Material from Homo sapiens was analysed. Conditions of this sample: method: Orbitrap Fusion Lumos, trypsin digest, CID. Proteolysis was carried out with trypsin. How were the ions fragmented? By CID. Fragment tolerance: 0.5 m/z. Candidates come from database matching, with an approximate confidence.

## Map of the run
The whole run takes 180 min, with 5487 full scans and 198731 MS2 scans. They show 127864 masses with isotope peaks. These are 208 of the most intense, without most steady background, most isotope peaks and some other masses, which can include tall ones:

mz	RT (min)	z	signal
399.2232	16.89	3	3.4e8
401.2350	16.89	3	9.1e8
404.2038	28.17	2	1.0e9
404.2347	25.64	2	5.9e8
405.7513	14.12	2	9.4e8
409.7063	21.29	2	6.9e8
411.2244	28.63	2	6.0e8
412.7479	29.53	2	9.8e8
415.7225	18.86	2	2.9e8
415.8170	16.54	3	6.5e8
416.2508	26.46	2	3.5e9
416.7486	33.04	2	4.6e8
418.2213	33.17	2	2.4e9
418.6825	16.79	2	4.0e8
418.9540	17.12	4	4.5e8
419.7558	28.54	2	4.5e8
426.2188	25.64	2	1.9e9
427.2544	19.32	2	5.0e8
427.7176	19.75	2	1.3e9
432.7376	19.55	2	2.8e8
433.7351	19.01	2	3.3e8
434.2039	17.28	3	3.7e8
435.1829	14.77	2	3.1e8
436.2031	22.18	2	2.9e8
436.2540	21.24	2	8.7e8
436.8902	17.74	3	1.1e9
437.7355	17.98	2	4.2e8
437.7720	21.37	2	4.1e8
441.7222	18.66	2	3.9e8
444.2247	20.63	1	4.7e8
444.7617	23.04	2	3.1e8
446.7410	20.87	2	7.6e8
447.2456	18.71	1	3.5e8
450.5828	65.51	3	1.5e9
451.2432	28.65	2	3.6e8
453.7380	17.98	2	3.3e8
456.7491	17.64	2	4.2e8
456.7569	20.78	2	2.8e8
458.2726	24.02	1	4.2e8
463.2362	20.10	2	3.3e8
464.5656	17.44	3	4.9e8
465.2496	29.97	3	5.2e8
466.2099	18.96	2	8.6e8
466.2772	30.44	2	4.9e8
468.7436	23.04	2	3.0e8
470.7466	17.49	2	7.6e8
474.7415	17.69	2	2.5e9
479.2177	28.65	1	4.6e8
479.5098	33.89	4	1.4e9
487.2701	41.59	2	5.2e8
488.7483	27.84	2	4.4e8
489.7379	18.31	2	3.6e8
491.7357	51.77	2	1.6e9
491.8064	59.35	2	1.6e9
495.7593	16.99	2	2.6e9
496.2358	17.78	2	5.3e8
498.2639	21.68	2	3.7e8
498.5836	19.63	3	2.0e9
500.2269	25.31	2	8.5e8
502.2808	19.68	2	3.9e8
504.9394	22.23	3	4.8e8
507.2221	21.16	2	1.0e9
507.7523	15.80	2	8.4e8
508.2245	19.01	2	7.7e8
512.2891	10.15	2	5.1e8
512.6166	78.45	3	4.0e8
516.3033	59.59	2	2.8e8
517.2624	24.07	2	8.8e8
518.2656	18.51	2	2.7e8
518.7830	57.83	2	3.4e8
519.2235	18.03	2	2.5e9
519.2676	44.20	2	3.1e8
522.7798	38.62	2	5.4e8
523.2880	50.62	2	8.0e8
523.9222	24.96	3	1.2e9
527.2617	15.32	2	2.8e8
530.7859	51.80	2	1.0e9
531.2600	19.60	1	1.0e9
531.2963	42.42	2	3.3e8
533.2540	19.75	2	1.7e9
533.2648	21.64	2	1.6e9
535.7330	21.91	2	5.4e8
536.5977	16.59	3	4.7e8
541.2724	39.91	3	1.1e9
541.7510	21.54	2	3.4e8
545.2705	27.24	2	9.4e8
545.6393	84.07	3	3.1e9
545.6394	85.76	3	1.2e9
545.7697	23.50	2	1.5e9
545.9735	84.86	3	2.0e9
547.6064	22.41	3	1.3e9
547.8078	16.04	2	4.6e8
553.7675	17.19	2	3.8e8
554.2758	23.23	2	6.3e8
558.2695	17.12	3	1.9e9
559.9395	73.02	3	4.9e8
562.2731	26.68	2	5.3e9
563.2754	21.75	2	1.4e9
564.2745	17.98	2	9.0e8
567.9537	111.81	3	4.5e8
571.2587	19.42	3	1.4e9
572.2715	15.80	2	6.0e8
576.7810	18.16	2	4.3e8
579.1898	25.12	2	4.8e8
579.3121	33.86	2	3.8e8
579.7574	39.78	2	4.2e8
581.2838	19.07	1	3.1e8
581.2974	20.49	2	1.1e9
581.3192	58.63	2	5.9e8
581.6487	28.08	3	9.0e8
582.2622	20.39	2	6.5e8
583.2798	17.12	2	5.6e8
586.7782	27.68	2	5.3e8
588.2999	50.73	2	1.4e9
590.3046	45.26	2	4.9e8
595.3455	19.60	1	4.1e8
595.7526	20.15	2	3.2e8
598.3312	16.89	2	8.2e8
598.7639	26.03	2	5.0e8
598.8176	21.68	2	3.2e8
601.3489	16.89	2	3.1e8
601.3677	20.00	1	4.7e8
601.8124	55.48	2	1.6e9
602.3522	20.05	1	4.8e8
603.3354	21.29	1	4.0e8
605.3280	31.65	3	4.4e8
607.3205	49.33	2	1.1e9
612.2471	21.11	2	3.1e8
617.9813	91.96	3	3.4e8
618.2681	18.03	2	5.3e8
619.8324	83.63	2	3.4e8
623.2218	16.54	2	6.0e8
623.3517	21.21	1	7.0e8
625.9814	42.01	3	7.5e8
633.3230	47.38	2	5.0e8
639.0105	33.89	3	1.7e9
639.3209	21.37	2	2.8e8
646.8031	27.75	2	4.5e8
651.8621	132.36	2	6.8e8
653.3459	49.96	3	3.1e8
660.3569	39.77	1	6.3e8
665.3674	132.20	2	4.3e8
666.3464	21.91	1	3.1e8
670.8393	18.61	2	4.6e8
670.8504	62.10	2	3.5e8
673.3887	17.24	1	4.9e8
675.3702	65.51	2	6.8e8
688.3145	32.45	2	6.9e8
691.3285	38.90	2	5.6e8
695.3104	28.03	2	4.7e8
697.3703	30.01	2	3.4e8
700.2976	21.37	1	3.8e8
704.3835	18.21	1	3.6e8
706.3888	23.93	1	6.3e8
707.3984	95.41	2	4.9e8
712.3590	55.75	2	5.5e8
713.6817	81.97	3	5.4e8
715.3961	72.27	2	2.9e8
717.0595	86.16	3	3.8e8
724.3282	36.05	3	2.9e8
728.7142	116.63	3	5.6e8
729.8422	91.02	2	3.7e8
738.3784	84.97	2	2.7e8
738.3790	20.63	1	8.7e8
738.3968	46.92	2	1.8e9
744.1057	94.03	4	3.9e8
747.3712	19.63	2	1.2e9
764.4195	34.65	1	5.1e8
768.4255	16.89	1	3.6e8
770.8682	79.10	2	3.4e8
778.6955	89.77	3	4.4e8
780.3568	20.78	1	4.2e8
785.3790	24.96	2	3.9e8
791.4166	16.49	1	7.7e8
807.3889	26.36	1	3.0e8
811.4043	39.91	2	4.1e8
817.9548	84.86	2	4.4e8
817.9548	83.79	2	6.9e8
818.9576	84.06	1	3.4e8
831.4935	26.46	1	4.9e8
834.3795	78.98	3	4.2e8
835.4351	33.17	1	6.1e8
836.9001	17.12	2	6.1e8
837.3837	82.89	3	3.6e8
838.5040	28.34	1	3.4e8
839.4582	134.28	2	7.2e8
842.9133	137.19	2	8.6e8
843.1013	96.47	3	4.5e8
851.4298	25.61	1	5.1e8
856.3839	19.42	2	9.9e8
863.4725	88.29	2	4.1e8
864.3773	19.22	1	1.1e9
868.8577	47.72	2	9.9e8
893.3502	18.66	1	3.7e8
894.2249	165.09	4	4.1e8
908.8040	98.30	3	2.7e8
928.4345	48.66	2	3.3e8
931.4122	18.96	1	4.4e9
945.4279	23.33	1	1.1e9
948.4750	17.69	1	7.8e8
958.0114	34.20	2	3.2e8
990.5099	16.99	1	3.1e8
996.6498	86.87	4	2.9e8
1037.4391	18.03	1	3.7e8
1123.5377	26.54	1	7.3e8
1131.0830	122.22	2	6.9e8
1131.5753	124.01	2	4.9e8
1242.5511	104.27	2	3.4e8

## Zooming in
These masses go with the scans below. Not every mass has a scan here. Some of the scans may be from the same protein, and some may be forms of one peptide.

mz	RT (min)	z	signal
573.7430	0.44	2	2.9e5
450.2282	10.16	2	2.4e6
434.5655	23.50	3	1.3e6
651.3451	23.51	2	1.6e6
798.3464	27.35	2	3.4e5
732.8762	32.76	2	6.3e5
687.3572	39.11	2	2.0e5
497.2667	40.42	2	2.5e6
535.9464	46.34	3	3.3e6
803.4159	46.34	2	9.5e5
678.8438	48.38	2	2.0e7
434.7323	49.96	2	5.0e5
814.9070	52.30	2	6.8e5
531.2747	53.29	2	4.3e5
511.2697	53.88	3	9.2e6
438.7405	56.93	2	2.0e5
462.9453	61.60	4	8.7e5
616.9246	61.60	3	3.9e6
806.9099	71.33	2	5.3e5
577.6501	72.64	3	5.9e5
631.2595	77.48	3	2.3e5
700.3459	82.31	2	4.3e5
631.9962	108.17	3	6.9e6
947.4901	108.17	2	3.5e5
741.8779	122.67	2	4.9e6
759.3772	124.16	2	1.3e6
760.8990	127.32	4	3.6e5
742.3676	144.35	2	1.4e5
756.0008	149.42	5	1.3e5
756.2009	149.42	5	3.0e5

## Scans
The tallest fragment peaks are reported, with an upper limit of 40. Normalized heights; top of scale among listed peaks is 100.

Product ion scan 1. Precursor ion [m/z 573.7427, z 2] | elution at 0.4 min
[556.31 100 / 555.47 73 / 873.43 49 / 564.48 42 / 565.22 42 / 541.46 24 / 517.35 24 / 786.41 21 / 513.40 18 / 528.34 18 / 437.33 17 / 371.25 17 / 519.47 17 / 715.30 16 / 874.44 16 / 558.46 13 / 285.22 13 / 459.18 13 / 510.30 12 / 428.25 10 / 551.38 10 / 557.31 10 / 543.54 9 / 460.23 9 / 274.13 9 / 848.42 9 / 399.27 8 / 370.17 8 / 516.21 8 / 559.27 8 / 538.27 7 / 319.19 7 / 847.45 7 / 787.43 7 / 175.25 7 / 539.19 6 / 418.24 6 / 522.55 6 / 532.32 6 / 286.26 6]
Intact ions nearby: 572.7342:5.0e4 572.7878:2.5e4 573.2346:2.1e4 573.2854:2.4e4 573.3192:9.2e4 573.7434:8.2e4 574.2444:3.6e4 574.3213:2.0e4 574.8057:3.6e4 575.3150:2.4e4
Identified fragments:
- 175.25: y1
- 418.24: y3
- 555.47: y4
- 715.30: y5
- 786.41: y6
- 873.43: y7
- 437.33: y7++
- 517.35: y8++
- 274.13: b2
- 538.27: y4-NH3
- 428.25: y7-H2O++
- 564.48: parent-H2O++
- 787.43: y6 iso1
- 874.44: y7 iso1
What it could be:
1. LC[Carbamidomethyl]SAC[Carbamidomethyl]HNER 0.99
From: Sulfhydryl oxidase 1 (QSOX1, O00391)

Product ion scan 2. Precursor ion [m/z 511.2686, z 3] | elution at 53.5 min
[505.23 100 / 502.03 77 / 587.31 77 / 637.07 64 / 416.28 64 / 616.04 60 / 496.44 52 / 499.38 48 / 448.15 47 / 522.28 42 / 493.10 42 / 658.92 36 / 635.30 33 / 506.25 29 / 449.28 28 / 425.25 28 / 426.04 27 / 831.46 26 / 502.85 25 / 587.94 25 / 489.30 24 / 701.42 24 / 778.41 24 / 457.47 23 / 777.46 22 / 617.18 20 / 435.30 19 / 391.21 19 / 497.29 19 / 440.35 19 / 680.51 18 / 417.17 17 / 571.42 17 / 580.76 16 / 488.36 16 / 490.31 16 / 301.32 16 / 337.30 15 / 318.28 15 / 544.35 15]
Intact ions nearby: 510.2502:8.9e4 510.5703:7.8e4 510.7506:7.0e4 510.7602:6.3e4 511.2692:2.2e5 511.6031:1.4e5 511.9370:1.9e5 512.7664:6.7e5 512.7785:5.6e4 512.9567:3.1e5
Identified fragments:
- 391.21: y3
- 522.28: y4
- 635.30: y5
- 318.28: y5++
- 831.46: y7
- 416.28: y7++
- 587.31: y10++
- 637.07: y11++
- 425.25: y11+++
- 680.51: y12++
- 701.42: b7
- 571.42: b11++
- 440.35: b9-H2O++
What it could be:
1. N[Deamidated]GSVSRVPVLMESR 0.90
From: Sulfhydryl oxidase 1 (QSOX1, O00391)

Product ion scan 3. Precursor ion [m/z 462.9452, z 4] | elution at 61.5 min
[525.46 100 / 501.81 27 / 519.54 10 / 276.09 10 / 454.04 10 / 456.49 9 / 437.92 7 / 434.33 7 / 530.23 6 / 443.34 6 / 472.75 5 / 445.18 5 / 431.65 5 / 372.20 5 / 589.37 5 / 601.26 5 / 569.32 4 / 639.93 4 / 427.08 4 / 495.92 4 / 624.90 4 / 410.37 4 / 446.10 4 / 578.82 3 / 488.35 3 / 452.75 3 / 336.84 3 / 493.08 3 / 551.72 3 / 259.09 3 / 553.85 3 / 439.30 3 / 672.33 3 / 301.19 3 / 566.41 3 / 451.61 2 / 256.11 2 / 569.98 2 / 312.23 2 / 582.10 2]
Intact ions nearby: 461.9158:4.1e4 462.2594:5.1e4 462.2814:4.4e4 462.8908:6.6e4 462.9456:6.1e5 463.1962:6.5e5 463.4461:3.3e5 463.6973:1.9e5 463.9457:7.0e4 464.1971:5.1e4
Identified fragments:
- 312.23: y2
- 530.23: y4
- 601.26: y5
- 672.33: y6
- 525.46: y14+++
- 276.09: b2
- 501.81: y9++ or y13+++
- 519.54: y14-H2O+++ or y14-NH3+++
What it could be:
1. DC[Carbamidomethyl]ASHFEQMAAASMHR 0.99
From: Sulfhydryl oxidase 1 (QSOX1, O00391)

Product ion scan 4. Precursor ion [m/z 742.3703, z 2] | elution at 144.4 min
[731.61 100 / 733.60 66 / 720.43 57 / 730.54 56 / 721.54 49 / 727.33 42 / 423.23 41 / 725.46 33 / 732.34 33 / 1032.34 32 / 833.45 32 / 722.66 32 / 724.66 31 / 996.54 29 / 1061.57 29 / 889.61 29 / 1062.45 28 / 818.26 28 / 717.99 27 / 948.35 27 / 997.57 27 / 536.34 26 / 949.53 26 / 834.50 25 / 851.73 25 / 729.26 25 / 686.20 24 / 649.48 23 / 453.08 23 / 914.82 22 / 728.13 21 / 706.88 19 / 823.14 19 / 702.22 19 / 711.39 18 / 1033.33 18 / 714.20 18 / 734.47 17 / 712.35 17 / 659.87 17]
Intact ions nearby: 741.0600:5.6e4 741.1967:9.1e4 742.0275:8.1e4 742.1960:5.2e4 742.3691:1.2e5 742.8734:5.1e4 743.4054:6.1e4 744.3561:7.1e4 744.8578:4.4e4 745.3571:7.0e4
Identified fragments:
- 423.23: y3
- 536.34: y4
- 649.48: y5
- 720.43: y6
- 833.45: y7
- 996.54: y8
- 948.35: b8
- 1061.57: b9
- 818.26: b7-NH3
- 733.60: parent-H2O++
What it could be:
1. NN[Deamidated]EEYLALIFEK 0.70
2. N[Deamidated]NEEYLALIFEK 0.25
Positional isomers that this scan does not fully resolve.
From: Sulfhydryl oxidase 1 (QSOX1, O00391)

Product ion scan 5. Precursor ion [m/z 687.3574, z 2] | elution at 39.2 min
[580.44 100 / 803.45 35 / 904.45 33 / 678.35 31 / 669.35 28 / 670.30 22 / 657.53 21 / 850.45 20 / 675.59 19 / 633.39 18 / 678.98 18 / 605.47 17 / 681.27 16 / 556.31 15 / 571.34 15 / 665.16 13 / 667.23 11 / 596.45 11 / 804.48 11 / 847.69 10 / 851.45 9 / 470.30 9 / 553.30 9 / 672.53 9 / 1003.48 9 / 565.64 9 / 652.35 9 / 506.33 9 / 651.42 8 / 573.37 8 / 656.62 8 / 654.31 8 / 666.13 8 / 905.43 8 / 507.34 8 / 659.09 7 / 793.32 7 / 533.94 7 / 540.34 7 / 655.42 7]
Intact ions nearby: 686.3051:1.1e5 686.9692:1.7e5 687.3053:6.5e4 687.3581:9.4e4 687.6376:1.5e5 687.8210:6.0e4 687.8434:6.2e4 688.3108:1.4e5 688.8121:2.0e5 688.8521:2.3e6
Identified fragments:
- 506.33: y4
- 803.45: y7
- 904.45: y8
- 1003.48: y9
- 573.37: y11++
- 470.30: b5
- 571.34: b6
- 553.30: b6-H2O
- 850.45: b9-H2O
- 678.35: parent-H2O++
- 804.48: y7 iso1
- 851.45: b9-H2O iso1
- 905.43: y8 iso1
What it could be:
1. VEAAVTPAEPYAR 0.90
From: Transmembrane protein 132A (TMEM132A, Q24JP5)

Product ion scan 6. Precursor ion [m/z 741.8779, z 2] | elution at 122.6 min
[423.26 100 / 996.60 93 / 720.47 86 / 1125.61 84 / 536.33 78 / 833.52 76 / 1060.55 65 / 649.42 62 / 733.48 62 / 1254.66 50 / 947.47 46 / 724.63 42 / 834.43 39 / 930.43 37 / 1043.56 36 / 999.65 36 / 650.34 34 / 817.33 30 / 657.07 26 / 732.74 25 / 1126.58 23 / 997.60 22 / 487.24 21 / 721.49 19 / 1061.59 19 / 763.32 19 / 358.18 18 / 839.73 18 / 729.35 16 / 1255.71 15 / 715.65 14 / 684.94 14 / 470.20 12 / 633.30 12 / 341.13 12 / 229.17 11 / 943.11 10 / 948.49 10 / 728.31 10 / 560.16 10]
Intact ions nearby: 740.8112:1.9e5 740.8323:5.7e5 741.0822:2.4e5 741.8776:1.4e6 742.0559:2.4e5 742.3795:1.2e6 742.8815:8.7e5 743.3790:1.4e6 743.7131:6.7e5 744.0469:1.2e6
Identified fragments:
- 423.26: y3
- 536.33: y4
- 649.42: y5
- 720.47: y6
- 833.52: y7
- 996.60: y8
- 1125.61: y9
- 1254.66: y10
- 684.94: y11++
- 229.17: b2
- 358.18: b3
- 487.24: b4
- 763.32: b6
- 947.47: b8
- 1060.55: b9
- 341.13: b3-NH3
- 470.20: b4-NH3
- 633.30: b5-NH3
- 817.33: b7-NH3
- 930.43: b8-NH3
- 1043.56: b9-NH3
- 732.74: parent-H2O++
- 721.49: y6 iso1
- 948.49: b8 iso1
- 997.60: y8 iso1
- 1061.59: b9 iso1
- 1126.58: y9 iso1
- 1255.71: y10 iso1
What it could be:
1. NNEEYLALIFEK 0.99
From: Sulfhydryl oxidase 1 (QSOX1, O00391)

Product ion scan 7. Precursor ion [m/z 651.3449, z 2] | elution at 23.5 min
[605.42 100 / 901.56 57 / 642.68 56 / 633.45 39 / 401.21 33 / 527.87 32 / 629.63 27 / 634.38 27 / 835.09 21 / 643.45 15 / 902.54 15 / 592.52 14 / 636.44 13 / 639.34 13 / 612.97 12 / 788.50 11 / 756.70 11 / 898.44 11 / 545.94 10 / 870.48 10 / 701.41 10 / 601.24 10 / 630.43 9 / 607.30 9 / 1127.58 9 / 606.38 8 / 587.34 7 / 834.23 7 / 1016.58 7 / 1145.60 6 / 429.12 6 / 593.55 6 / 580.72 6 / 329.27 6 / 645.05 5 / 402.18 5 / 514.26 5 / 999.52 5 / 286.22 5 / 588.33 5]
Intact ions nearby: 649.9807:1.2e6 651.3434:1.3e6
Identified fragments:
- 701.41: y6
- 788.50: y7
- 901.56: y8
- 1016.58: y9
- 1145.60: y10
- 401.21: b3
- 514.26: b4
- 601.24: b5
- 898.44: b8
- 1127.58: b10
- 587.34: y5-NH3
- 870.48: a8
- 642.68: parent-H2O++
- 402.18: b3 iso1
- 902.54: y8 iso1
What it could be:
1. REDLSPSITQR 0.99
From: Nidogen-1 (NID1, P14543)

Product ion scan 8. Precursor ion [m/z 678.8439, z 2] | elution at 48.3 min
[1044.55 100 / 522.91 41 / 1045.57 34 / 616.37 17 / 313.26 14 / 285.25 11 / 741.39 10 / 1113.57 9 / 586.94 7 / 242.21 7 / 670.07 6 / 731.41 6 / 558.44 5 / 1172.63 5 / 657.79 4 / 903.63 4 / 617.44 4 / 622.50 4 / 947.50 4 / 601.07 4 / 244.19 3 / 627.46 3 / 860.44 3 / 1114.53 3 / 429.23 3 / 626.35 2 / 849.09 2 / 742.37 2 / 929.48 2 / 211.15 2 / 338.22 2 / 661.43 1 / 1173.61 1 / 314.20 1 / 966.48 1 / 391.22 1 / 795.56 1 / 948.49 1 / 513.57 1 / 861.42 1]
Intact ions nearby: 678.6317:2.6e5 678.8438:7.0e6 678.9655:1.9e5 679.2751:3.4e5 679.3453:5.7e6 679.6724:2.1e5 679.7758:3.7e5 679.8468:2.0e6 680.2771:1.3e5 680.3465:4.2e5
Identified fragments:
- 244.19: y2
- 391.22: y3
- 616.37: y5
- 731.41: y6
- 860.44: y7
- 947.50: y8
- 1044.55: y9
- 522.91: y9++
- 558.44: y10++
- 1172.63: y11
- 586.94: y11++
- 622.50: y12++
- 242.21: b3
- 313.26: b4
- 626.35: b7
- 741.39: b8
- 966.48: b10
- 1113.57: b11
- 929.48: y8-H2O
- 285.25: a4
- 670.07: parent-H2O++
- 617.44: y5 iso1
- 742.37: b8 iso1
- 861.42: y7 iso1
- 1045.57: y9 iso1
- 1114.53: b11 iso1
- 1173.61: y11 iso1
What it could be:
1. LAGAPSEDPQFPK 0.99
From: Sulfhydryl oxidase 1 (QSOX1, O00391)

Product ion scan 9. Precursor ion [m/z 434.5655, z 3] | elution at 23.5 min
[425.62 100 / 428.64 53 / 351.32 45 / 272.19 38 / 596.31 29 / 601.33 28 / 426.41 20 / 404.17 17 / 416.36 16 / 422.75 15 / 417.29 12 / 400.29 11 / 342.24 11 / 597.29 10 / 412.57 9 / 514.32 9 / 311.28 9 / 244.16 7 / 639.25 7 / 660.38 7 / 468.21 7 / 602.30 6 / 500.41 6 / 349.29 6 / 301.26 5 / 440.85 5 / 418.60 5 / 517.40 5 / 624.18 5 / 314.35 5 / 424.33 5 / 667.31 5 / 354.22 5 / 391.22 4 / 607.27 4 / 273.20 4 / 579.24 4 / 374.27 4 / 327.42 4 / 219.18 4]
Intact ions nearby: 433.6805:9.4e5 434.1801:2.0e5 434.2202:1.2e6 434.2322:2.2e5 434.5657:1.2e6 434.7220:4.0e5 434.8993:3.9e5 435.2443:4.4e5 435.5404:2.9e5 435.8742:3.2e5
Identified fragments:
- 404.17: y3
- 517.40: y4
- 351.32: y6++
- 514.32: b4
- 601.33: b5
- 301.26: b5++
- 342.24: y6-H2O++
- 428.64: parent-H2O+++
- 602.30: b5 iso1
What it could be:
1. REDLSPSITQR 0.98
From: Nidogen-1 (NID1, P14543)

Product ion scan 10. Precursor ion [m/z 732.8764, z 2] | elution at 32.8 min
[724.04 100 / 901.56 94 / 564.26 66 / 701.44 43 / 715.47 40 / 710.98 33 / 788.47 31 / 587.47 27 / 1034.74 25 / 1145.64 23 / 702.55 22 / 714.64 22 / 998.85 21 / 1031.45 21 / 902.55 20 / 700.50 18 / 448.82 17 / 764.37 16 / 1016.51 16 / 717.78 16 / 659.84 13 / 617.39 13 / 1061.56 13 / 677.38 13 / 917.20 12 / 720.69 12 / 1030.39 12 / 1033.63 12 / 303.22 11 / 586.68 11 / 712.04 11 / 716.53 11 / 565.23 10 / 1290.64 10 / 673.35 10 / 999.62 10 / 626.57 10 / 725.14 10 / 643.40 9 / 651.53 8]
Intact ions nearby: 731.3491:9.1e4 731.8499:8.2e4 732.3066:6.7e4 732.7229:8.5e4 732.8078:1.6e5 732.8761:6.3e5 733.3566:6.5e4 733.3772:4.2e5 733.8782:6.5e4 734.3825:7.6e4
Against scan 7, the neutral mass is about 163.06 Da heavier. The peaks in common include scan 7's y6, y7, y8, y9 and y10. Moved by the same mass: that scan's b3 to 564.26 (b4 here), b4 to 677.38 (b5 here), b5 to 764.37 (b6 here), b8 to 1061.56 (b9 here), b10 to 1290.64 (b11 here).
Identified fragments:
- 701.44: y6
- 788.47: y7
- 901.56: y8
- 1016.51: y9
- 1145.64: y10
- 651.53: y11++
- 564.26: b4
- 677.38: b5
- 764.37: b6
- 1061.56: b9
- 1290.64: b11
- 303.22: y2 or b2-NH3
- 724.04: parent-H2O++
- 565.23: b4 iso1
- 702.55: y6 iso1
- 902.55: y8 iso1
What it could be:
1. YREDLSPSITQR 0.99
From: Nidogen-1 (NID1, P14543)

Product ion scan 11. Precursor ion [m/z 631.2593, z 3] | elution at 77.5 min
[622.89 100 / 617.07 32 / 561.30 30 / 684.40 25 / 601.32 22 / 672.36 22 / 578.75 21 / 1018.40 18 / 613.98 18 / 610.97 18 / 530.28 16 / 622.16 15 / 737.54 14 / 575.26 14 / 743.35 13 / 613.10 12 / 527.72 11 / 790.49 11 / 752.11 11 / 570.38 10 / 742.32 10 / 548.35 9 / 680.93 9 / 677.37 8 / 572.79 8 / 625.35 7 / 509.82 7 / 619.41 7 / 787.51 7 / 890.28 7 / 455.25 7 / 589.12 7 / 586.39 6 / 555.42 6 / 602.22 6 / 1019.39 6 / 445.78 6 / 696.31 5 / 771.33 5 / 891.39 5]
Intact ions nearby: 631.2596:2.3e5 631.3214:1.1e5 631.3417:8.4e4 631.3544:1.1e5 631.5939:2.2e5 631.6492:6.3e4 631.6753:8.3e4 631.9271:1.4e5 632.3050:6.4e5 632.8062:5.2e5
Relative to scan 3, the neutral mass is about 43.00 Da heavier. Shared peaks include that scan's y4, y5 and y6.
Identified fragments:
- 530.28: y4
- 601.32: y5
- 672.36: y6
- 743.35: y7
- 752.11: y13++
- 787.51: y14++
- 578.75: y15+++
- 890.28: b7
- 445.78: b7++
- 1018.40: b8
- 509.82: b8++
- 575.26: b9++
- 610.97: b10++
- 625.35: parent-H2O+++
- 602.22: y5 iso1
- 1019.39: b8 iso1
What it could be:
1. [Carbamyl]-DC[Carbamidomethyl]ASHFEQMAAASMHR 0.85
2. something unlisted 0.15
From: Sulfhydryl oxidase 1 (QSOX1, O00391)

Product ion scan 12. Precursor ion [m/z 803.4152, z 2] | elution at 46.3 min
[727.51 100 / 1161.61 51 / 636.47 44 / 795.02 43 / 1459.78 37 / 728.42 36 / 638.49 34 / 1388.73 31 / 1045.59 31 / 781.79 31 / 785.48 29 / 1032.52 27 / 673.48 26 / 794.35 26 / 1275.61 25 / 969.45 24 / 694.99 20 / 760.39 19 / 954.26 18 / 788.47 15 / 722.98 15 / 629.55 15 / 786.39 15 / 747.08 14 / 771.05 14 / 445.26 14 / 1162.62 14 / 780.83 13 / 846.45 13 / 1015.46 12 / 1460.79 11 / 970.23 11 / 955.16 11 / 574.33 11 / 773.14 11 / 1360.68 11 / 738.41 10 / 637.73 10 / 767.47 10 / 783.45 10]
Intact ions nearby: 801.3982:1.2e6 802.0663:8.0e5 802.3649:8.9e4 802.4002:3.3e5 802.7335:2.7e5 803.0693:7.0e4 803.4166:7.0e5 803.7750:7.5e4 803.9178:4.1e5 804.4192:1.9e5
Identified fragments:
- 445.26: y4
- 574.33: y5
- 760.39: y7
- 1045.59: y9
- 747.08: y13++
- 846.45: b7
- 1032.52: b9
- 1161.61: b10
- 1275.61: b11
- 1388.73: b12
- 694.99: b12++
- 1459.78: b13
- 1015.46: b9-NH3
- 1360.68: a12
- 673.48: y6 or y12++
- 794.35: parent-H2O++
- 1162.62: b10 iso1
- 1460.79: b13 iso1
What it could be:
1. IFANDRESVENLAK 0.99
From: Nidogen-1 (NID1, P14543)

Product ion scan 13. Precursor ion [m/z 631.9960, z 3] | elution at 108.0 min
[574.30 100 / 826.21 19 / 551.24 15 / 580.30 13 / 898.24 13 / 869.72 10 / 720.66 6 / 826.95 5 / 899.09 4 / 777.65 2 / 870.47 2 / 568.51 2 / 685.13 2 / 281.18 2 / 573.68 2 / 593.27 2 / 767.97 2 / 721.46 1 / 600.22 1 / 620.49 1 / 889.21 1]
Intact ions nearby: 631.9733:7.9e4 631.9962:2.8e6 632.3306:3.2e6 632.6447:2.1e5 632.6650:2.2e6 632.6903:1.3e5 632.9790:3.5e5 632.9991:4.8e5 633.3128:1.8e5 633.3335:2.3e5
Identified fragments:
- 720.66: y12++
- 777.65: y13++
- 826.21: y14++
- 551.24: y14+++
- 869.72: y15++
- 898.24: y16++
- 574.30: y15-H2O+++ or b16+++
- 580.30: b7-NH3 or y15+++
What it could be:
1. VGSPNAAVLWLWSSHNR 0.99
From: Sulfhydryl oxidase 1 (QSOX1, O00391)

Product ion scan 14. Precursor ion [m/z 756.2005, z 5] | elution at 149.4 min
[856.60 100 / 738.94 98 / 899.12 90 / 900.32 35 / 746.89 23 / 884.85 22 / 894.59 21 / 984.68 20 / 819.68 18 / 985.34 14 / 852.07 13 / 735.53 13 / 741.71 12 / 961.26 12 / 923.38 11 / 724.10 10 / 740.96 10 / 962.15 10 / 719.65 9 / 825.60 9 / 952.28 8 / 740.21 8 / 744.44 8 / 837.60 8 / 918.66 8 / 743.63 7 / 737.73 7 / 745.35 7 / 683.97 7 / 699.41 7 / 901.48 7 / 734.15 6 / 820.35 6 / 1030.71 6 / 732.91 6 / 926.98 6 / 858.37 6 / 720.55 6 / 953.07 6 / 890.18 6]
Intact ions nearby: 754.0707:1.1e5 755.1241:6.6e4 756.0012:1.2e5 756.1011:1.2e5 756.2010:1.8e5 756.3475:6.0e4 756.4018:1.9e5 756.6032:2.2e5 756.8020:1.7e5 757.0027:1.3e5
Identified fragments:
- 923.38: y24+++
- 984.68: y26+++
- 825.60: b8
- 884.85: b18++
- 740.96: b15++ or y12++
What it could be:
1. SPGLFSVHPSTGVITTVSHYLDREVVDKYSLIMK selected as M+1 0.65
2. something unlisted 0.35
From: Desmocollin-3 (DSC3, Q14574), a common contaminant, if the peptide is right

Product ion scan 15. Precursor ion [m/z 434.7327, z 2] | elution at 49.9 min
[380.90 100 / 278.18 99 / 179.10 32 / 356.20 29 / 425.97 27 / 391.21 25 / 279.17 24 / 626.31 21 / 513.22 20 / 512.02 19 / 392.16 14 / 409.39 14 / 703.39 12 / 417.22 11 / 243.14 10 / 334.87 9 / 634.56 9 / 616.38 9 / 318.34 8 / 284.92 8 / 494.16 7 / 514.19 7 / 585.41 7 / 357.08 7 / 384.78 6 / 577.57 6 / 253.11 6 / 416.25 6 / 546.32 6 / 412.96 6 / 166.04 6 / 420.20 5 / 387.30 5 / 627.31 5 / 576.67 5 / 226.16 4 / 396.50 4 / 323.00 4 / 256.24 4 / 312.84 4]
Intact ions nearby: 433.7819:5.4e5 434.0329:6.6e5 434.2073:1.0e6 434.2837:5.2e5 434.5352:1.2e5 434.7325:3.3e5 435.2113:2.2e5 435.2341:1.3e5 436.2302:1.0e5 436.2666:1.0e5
Identified fragments:
- 166.04: y1
- 253.11: y2
- 416.25: y3
- 513.22: y4
- 626.31: y5
- 243.14: b2
- 356.20: b3
- 616.38: b5
- 703.39: b6
- 226.16: b2-NH3
- 425.97: parent-H2O++
- 357.08: b3 iso1
- 514.19: y4 iso1
- 627.31: y5 iso1
What it could be:
1. NKIPYSF 0.99
From: Sulfhydryl oxidase 1 (QSOX1, O00391)

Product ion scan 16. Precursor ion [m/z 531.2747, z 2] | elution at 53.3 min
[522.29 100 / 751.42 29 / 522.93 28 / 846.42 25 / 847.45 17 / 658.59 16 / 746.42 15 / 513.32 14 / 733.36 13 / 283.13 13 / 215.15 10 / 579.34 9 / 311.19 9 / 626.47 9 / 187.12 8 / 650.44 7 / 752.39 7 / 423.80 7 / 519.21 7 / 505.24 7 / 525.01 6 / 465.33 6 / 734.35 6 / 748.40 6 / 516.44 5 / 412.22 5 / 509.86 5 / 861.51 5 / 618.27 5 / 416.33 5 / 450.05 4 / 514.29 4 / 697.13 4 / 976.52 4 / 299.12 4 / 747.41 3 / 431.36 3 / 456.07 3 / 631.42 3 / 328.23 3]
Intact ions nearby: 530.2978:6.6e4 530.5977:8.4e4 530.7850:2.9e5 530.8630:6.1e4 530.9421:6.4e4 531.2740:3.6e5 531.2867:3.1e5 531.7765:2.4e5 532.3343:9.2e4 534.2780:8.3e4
Identified fragments:
- 416.33: y3
- 579.34: y4
- 650.44: y5
- 751.42: y6
- 311.19: b2
- 412.22: b3
- 733.36: y6-H2O
- 465.33: b4-H2O
- 283.13: a2
- 618.27: a5
- 522.29: parent-H2O++
- 752.39: y6 iso1
What it could be:
1. FYTAYLQR 0.98
From: Sulfhydryl oxidase 1 (QSOX1, O00391)

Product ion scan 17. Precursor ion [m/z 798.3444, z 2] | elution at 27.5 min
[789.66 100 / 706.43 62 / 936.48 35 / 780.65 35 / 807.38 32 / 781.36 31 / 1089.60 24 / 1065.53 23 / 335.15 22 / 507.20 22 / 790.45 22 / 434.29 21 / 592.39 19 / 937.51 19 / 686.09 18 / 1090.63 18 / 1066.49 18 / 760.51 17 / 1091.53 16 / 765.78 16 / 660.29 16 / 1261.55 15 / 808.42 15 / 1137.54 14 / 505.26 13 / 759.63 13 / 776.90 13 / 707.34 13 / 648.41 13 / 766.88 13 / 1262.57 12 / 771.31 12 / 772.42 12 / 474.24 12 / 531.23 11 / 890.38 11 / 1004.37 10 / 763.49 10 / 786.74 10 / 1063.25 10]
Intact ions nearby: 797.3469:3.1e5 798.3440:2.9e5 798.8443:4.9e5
Identified fragments:
- 335.15: y2
- 434.29: y3
- 505.26: y4
- 592.39: y5
- 706.43: y6
- 807.38: y7
- 936.48: y8
- 1065.53: y9
- 531.23: b5
- 660.29: b6
- 890.38: b8
- 1004.37: b9
- 1091.53: b10
- 1261.55: b12
- 771.31: b7-H2O
- 789.66: parent-H2O++
- 707.34: y6 iso1
- 808.42: y7 iso1
- 937.51: y8 iso1
- 1066.49: y9 iso1
- 1262.57: b12 iso1
What it could be:
1. ALDC[Carbamidomethyl]AEETNSAVC[Carbamidomethyl]R 0.99
From: Sulfhydryl oxidase 1 (QSOX1, O00391)

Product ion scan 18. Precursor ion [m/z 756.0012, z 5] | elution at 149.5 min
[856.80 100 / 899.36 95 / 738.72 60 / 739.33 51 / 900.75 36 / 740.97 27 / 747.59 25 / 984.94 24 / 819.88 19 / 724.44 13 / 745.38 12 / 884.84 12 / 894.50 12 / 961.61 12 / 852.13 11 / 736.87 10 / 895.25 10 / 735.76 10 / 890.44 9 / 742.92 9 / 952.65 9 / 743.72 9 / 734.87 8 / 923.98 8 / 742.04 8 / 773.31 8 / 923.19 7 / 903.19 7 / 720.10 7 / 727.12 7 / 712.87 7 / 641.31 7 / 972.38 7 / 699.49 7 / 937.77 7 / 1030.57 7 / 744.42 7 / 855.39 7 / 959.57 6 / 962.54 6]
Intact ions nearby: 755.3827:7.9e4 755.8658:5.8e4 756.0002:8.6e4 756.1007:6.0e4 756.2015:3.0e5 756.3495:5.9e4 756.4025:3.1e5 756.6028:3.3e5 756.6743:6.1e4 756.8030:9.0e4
Identified fragments:
- 884.84: b18++
- 740.97: b15++ or y12++
- 894.50: a9 or b25+++
What it could be:
1. SPGLFSVHPSTGVITTVSHYLDREVVDKYSLIMK 0.90
From: Desmocollin-3 (DSC3, Q14574), a common contaminant

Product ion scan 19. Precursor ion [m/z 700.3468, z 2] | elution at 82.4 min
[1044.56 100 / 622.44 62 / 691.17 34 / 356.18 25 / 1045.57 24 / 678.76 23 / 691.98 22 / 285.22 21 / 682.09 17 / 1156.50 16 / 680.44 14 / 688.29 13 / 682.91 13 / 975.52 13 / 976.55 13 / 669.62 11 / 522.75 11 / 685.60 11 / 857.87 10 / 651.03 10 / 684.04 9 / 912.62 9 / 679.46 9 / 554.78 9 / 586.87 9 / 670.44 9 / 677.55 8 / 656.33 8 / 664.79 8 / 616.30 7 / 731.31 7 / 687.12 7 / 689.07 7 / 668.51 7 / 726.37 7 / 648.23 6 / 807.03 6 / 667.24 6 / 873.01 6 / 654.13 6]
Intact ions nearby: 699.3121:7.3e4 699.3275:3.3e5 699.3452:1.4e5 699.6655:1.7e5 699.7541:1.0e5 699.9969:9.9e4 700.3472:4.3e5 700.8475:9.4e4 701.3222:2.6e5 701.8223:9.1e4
Against scan 8, this peptide measures about 43.01 Da heavier. Recurring here: that scan's y5, y6, y9, y9++, y11++ and y12++. Shifted by that mass: scan 8's b3 to 285.22, b4 to 356.18, b7 to 669.62, b11 to 1156.50.
Identified fragments:
- 616.30: y5
- 731.31: y6
- 1044.56: y9
- 522.75: y9++
- 586.87: y11++
- 622.44: y12++
- 285.22: b3
- 356.18: b4
- 669.62: b7
- 1156.50: b11
- 691.17: parent-H2O++
- 1045.57: y9 iso1
What it could be:
1. [Carbamyl]-LAGAPSEDPQFPK 0.90
From: Sulfhydryl oxidase 1 (QSOX1, O00391)

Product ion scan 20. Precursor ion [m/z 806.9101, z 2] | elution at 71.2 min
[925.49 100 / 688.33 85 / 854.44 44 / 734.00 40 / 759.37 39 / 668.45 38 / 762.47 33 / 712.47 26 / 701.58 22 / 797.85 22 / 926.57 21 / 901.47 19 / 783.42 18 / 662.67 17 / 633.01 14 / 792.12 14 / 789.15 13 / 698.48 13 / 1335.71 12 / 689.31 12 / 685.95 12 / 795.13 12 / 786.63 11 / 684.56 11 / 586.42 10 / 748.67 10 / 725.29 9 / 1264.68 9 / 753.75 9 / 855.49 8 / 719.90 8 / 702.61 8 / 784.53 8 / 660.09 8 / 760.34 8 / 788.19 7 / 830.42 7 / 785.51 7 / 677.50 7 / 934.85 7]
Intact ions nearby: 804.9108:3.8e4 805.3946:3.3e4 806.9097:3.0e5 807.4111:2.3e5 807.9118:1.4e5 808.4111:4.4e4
Identified fragments:
- 688.33: y7
- 759.37: y8
- 830.42: y9
- 901.47: y10
- 712.47: b6
- 783.42: b7
- 854.44: b8
- 925.49: b9
- 1264.68: b12
- 633.01: b12++
- 1335.71: b13
- 668.45: b13++
- 734.00: b14++
- 762.47: b15++
- 797.85: parent-H2O++
- 689.31: y7 iso1
- 760.34: y8 iso1
- 784.53: b7 iso1
- 855.49: b8 iso1
- 926.57: b9 iso1
What it could be:
1. RDVQNVAAAPELAMGA 0.99
From: Sulfhydryl oxidase 1 (QSOX1, O00391)

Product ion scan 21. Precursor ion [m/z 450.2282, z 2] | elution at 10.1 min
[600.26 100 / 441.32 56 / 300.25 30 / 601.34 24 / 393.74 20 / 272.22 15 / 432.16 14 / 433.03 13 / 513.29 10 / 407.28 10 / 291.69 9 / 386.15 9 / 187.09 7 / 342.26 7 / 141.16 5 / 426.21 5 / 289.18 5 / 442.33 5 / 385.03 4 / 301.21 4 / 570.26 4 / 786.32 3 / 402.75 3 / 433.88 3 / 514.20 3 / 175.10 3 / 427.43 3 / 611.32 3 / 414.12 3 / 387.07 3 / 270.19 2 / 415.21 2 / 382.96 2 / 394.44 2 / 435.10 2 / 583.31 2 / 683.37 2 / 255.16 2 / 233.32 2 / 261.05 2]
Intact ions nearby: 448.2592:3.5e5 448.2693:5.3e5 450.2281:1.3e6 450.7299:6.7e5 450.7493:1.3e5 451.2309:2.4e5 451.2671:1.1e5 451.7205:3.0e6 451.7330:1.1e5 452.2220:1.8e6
Identified fragments:
- 175.10: y1
- 289.18: y2
- 426.21: y3
- 513.29: y4
- 600.26: y5
- 786.32: y6
- 393.74: y6++
- 300.25: b2
- 611.32: b5
- 291.69: y5-H2O++
- 272.22: a2
- 441.32: parent-H2O++
- 514.20: y4 iso1
- 601.34: y5 iso1
What it could be:
1. LWSSHNR 0.99
From: Sulfhydryl oxidase 1 (QSOX1, O00391)

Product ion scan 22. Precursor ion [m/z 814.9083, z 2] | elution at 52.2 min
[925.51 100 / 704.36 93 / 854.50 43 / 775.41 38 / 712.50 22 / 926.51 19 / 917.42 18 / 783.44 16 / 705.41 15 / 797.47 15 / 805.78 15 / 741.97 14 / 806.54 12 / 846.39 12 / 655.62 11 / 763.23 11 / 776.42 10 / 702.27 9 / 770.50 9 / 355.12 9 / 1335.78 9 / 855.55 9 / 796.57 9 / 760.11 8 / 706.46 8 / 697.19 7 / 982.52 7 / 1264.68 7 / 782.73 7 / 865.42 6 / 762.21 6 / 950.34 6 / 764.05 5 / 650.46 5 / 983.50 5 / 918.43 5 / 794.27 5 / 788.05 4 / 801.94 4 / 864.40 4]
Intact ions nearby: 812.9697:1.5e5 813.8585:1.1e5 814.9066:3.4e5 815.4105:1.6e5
Relative to scan 20, the neutral mass is about 16.00 Da heavier. Shared peaks include that scan's b6, b7, b8, b9, b12 and b13. Shifted by that mass, divided by the ion's charge: scan 20's b14++ to 741.97, b15++ to 770.50, y7 to 704.36, y8 to 775.41, y9 to 846.39.
Identified fragments:
- 704.36: y7
- 775.41: y8
- 846.39: y9
- 917.42: y10
- 712.50: b6
- 783.44: b7
- 854.50: b8
- 925.51: b9
- 1264.68: b12
- 1335.78: b13
- 741.97: b14++
- 770.50: b15++
- 805.78: parent-H2O++
- 705.41: y7 iso1
- 776.42: y8 iso1
- 855.55: b8 iso1
- 918.43: y10 iso1
- 926.51: b9 iso1
What it could be:
1. RDVQNVAAAPELAM[Oxidation]GA 0.99
From: Sulfhydryl oxidase 1 (QSOX1, O00391)

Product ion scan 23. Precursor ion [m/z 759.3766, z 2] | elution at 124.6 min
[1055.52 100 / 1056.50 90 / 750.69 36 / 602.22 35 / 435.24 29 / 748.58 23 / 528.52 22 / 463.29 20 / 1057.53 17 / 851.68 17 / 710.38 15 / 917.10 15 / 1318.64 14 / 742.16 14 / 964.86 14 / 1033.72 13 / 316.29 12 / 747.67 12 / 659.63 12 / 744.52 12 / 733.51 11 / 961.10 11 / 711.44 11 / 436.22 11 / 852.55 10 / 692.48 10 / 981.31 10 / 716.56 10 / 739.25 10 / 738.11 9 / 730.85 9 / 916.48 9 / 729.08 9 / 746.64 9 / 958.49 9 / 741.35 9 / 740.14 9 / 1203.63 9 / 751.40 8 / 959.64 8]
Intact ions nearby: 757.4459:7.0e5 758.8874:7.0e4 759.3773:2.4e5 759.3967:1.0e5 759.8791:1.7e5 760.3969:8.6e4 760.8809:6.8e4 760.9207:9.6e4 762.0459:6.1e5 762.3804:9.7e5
Identified fragments:
- 435.24: y3
- 711.44: y5
- 958.49: y7
- 1055.52: y8
- 528.52: y8++
- 602.22: y9++
- 659.63: y10++
- 316.29: b3
- 463.29: b4
- 750.69: parent-H2O++
- 436.22: y3 iso1
What it could be:
1. VTDFPSC[Carbamidomethyl]YLLFR 0.99
From: Sulfhydryl oxidase 1 (QSOX1, O00391)

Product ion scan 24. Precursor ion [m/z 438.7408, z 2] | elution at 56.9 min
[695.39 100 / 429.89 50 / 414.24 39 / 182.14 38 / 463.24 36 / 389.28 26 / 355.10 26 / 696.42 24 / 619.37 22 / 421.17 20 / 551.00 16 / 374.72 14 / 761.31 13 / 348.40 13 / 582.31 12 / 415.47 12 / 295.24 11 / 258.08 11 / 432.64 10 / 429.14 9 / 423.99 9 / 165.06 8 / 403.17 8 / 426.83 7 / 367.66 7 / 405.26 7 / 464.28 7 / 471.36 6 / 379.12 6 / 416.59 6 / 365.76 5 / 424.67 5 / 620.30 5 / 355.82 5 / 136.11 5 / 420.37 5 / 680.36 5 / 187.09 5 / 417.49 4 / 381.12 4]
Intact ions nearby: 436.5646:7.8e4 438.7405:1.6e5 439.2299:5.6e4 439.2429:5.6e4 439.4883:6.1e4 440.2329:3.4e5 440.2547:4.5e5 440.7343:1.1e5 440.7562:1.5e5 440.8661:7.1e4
Identified fragments:
- 182.14: y1
- 295.24: y2
- 463.24: y4
- 619.37: y5
- 403.17: y6++
- 258.08: b2
- 414.24: b3
- 582.31: b5
- 695.39: b6
- 348.40: b6++
- 165.06: y1-NH3
- 429.89: parent-H2O++
- 136.11: immonium Y
- 464.28: y4 iso1
- 620.30: y5 iso1
- 696.42: b6 iso1
What it could be:
1. AWRPALY 0.99
From: Sulfhydryl oxidase 1 (QSOX1, O00391)

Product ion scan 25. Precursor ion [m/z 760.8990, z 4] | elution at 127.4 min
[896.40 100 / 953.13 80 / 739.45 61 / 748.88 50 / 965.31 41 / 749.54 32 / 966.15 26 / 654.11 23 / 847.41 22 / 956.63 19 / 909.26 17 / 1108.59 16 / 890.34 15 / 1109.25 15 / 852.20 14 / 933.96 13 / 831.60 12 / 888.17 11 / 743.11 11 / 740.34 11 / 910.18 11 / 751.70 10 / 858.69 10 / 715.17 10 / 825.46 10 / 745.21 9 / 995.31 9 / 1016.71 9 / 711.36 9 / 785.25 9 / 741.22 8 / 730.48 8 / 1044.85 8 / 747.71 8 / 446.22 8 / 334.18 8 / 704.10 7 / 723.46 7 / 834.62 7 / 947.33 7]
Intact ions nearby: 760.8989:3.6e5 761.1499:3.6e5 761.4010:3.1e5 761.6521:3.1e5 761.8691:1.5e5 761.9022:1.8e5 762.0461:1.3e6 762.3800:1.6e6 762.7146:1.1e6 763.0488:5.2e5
Identified fragments:
- 745.21: y6
- 730.48: y12++
- 831.60: y14++
- 888.17: y15++
- 1016.71: y18++
- 1108.59: y20++
- 739.45: y20+++
- 785.25: y21+++
- 847.41: y23+++
- 896.40: y24+++
- 933.96: y25+++
- 825.46: b8
- 953.13: b19++ or y26+++
What it could be:
1. SPGLFSVHPSTGVITTVSHYLDREVVDK 0.99
From: Desmocollin-3 (DSC3, Q14574), a common contaminant

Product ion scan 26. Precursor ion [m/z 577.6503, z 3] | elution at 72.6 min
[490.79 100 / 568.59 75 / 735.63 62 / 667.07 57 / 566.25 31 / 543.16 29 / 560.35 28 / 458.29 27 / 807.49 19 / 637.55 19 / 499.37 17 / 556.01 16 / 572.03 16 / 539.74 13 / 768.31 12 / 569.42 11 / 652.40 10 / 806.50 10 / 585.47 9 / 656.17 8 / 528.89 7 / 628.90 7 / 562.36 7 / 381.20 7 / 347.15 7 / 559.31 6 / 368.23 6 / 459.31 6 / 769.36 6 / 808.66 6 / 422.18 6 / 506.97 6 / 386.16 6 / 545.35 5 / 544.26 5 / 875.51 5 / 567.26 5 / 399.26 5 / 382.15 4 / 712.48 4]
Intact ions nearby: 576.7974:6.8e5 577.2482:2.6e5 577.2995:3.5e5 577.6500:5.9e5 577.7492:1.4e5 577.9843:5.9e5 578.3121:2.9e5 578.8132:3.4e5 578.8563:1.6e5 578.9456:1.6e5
Identified fragments:
- 458.29: y4
- 528.89: y9++
- 585.47: y10++
- 667.07: y11++
- 539.74: y13+++
- 399.26: b3
- 562.36: b4
- 637.55: b10++
- 490.79: y12+++ or b12+++
- 735.63: y12++ or b12++
- 572.03: parent-H2O+++
- 459.31: y4 iso1
What it could be:
1. NFHYITILRDPVSR 0.99
From: Heparan-sulfate 6-O-sulfotransferase 2 (HS6ST2, Q96MM7)

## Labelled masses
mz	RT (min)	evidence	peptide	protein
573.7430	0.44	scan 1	LC[Carbamidomethyl]SAC[Carbamidomethyl]HNER	QSOX1
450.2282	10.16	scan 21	LWSSHNR	QSOX1
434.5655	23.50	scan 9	REDLSPSITQR	NID1
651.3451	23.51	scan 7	REDLSPSITQR	NID1
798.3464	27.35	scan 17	ALDC[Carbamidomethyl]AEETNSAVC[Carbamidomethyl]R	QSOX1
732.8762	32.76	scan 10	YREDLSPSITQR	NID1
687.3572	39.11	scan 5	VEAAVTPAEPYAR	TMEM132A
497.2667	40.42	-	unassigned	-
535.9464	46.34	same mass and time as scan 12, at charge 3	IFANDRESVENLAK	NID1
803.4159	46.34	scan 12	IFANDRESVENLAK	NID1
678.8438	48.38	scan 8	LAGAPSEDPQFPK	QSOX1
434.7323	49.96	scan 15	NKIPYSF	QSOX1
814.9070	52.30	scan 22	RDVQNVAAAPELAM[Oxidation]GA	QSOX1
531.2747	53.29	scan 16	FYTAYLQR	QSOX1
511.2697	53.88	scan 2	N[Deamidated]GSVSRVPVLMESR	QSOX1
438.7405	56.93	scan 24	AWRPALY	QSOX1
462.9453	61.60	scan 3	DC[Carbamidomethyl]ASHFEQMAAASMHR	QSOX1
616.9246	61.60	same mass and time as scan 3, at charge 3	DC[Carbamidomethyl]ASHFEQMAAASMHR	QSOX1
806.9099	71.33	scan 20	RDVQNVAAAPELAMGA	QSOX1
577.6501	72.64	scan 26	NFHYITILRDPVSR	HS6ST2
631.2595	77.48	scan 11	[Carbamyl]-DC[Carbamidomethyl]ASHFEQMAAASMHR	QSOX1
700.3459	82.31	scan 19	[Carbamyl]-LAGAPSEDPQFPK	QSOX1
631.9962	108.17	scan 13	VGSPNAAVLWLWSSHNR	QSOX1
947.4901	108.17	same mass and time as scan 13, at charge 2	VGSPNAAVLWLWSSHNR	QSOX1
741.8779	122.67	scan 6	NNEEYLALIFEK	QSOX1
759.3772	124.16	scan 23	VTDFPSC[Carbamidomethyl]YLLFR	QSOX1
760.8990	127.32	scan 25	SPGLFSVHPSTGVITTVSHYLDREVVDK	DSC3, a contaminant
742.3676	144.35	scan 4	NN[Deamidated]EEYLALIFEK (site uncertain)	QSOX1
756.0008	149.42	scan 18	SPGLFSVHPSTGVITTVSHYLDREVVDKYSLIMK	DSC3, a contaminant
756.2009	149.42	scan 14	SPGLFSVHPSTGVITTVSHYLDREVVDKYSLIMK selected as M+1 (uncertain)	DSC3, a contaminant, if the peptide is right

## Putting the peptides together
- Scans 1, 2, 3, 4, 6, 8, 11, 13, 15, 16, 17, 19, 20, 21, 22, 23 and 24: 13 peptides of Sulfhydryl oxidase 1 (QSOX1, O00391). These scans cover residues 89-95, 98-111, 183-194, 231-256, 258-265, 364-370, 451-483, 488-500, 508-516 and 553-568 of its 747 residues.
- Scans 7, 9, 10 and 12: 3 peptides of Nidogen-1 (NID1, P14543). These scans cover residues 122-133 and 238-251 of its 1247 residues.
- Scans 18 and 25: 2 peptides of Desmocollin-3 (DSC3, Q14574), a common contaminant. These scans cover residues 291-324 of its 896 residues. Scan 14 may belong here too.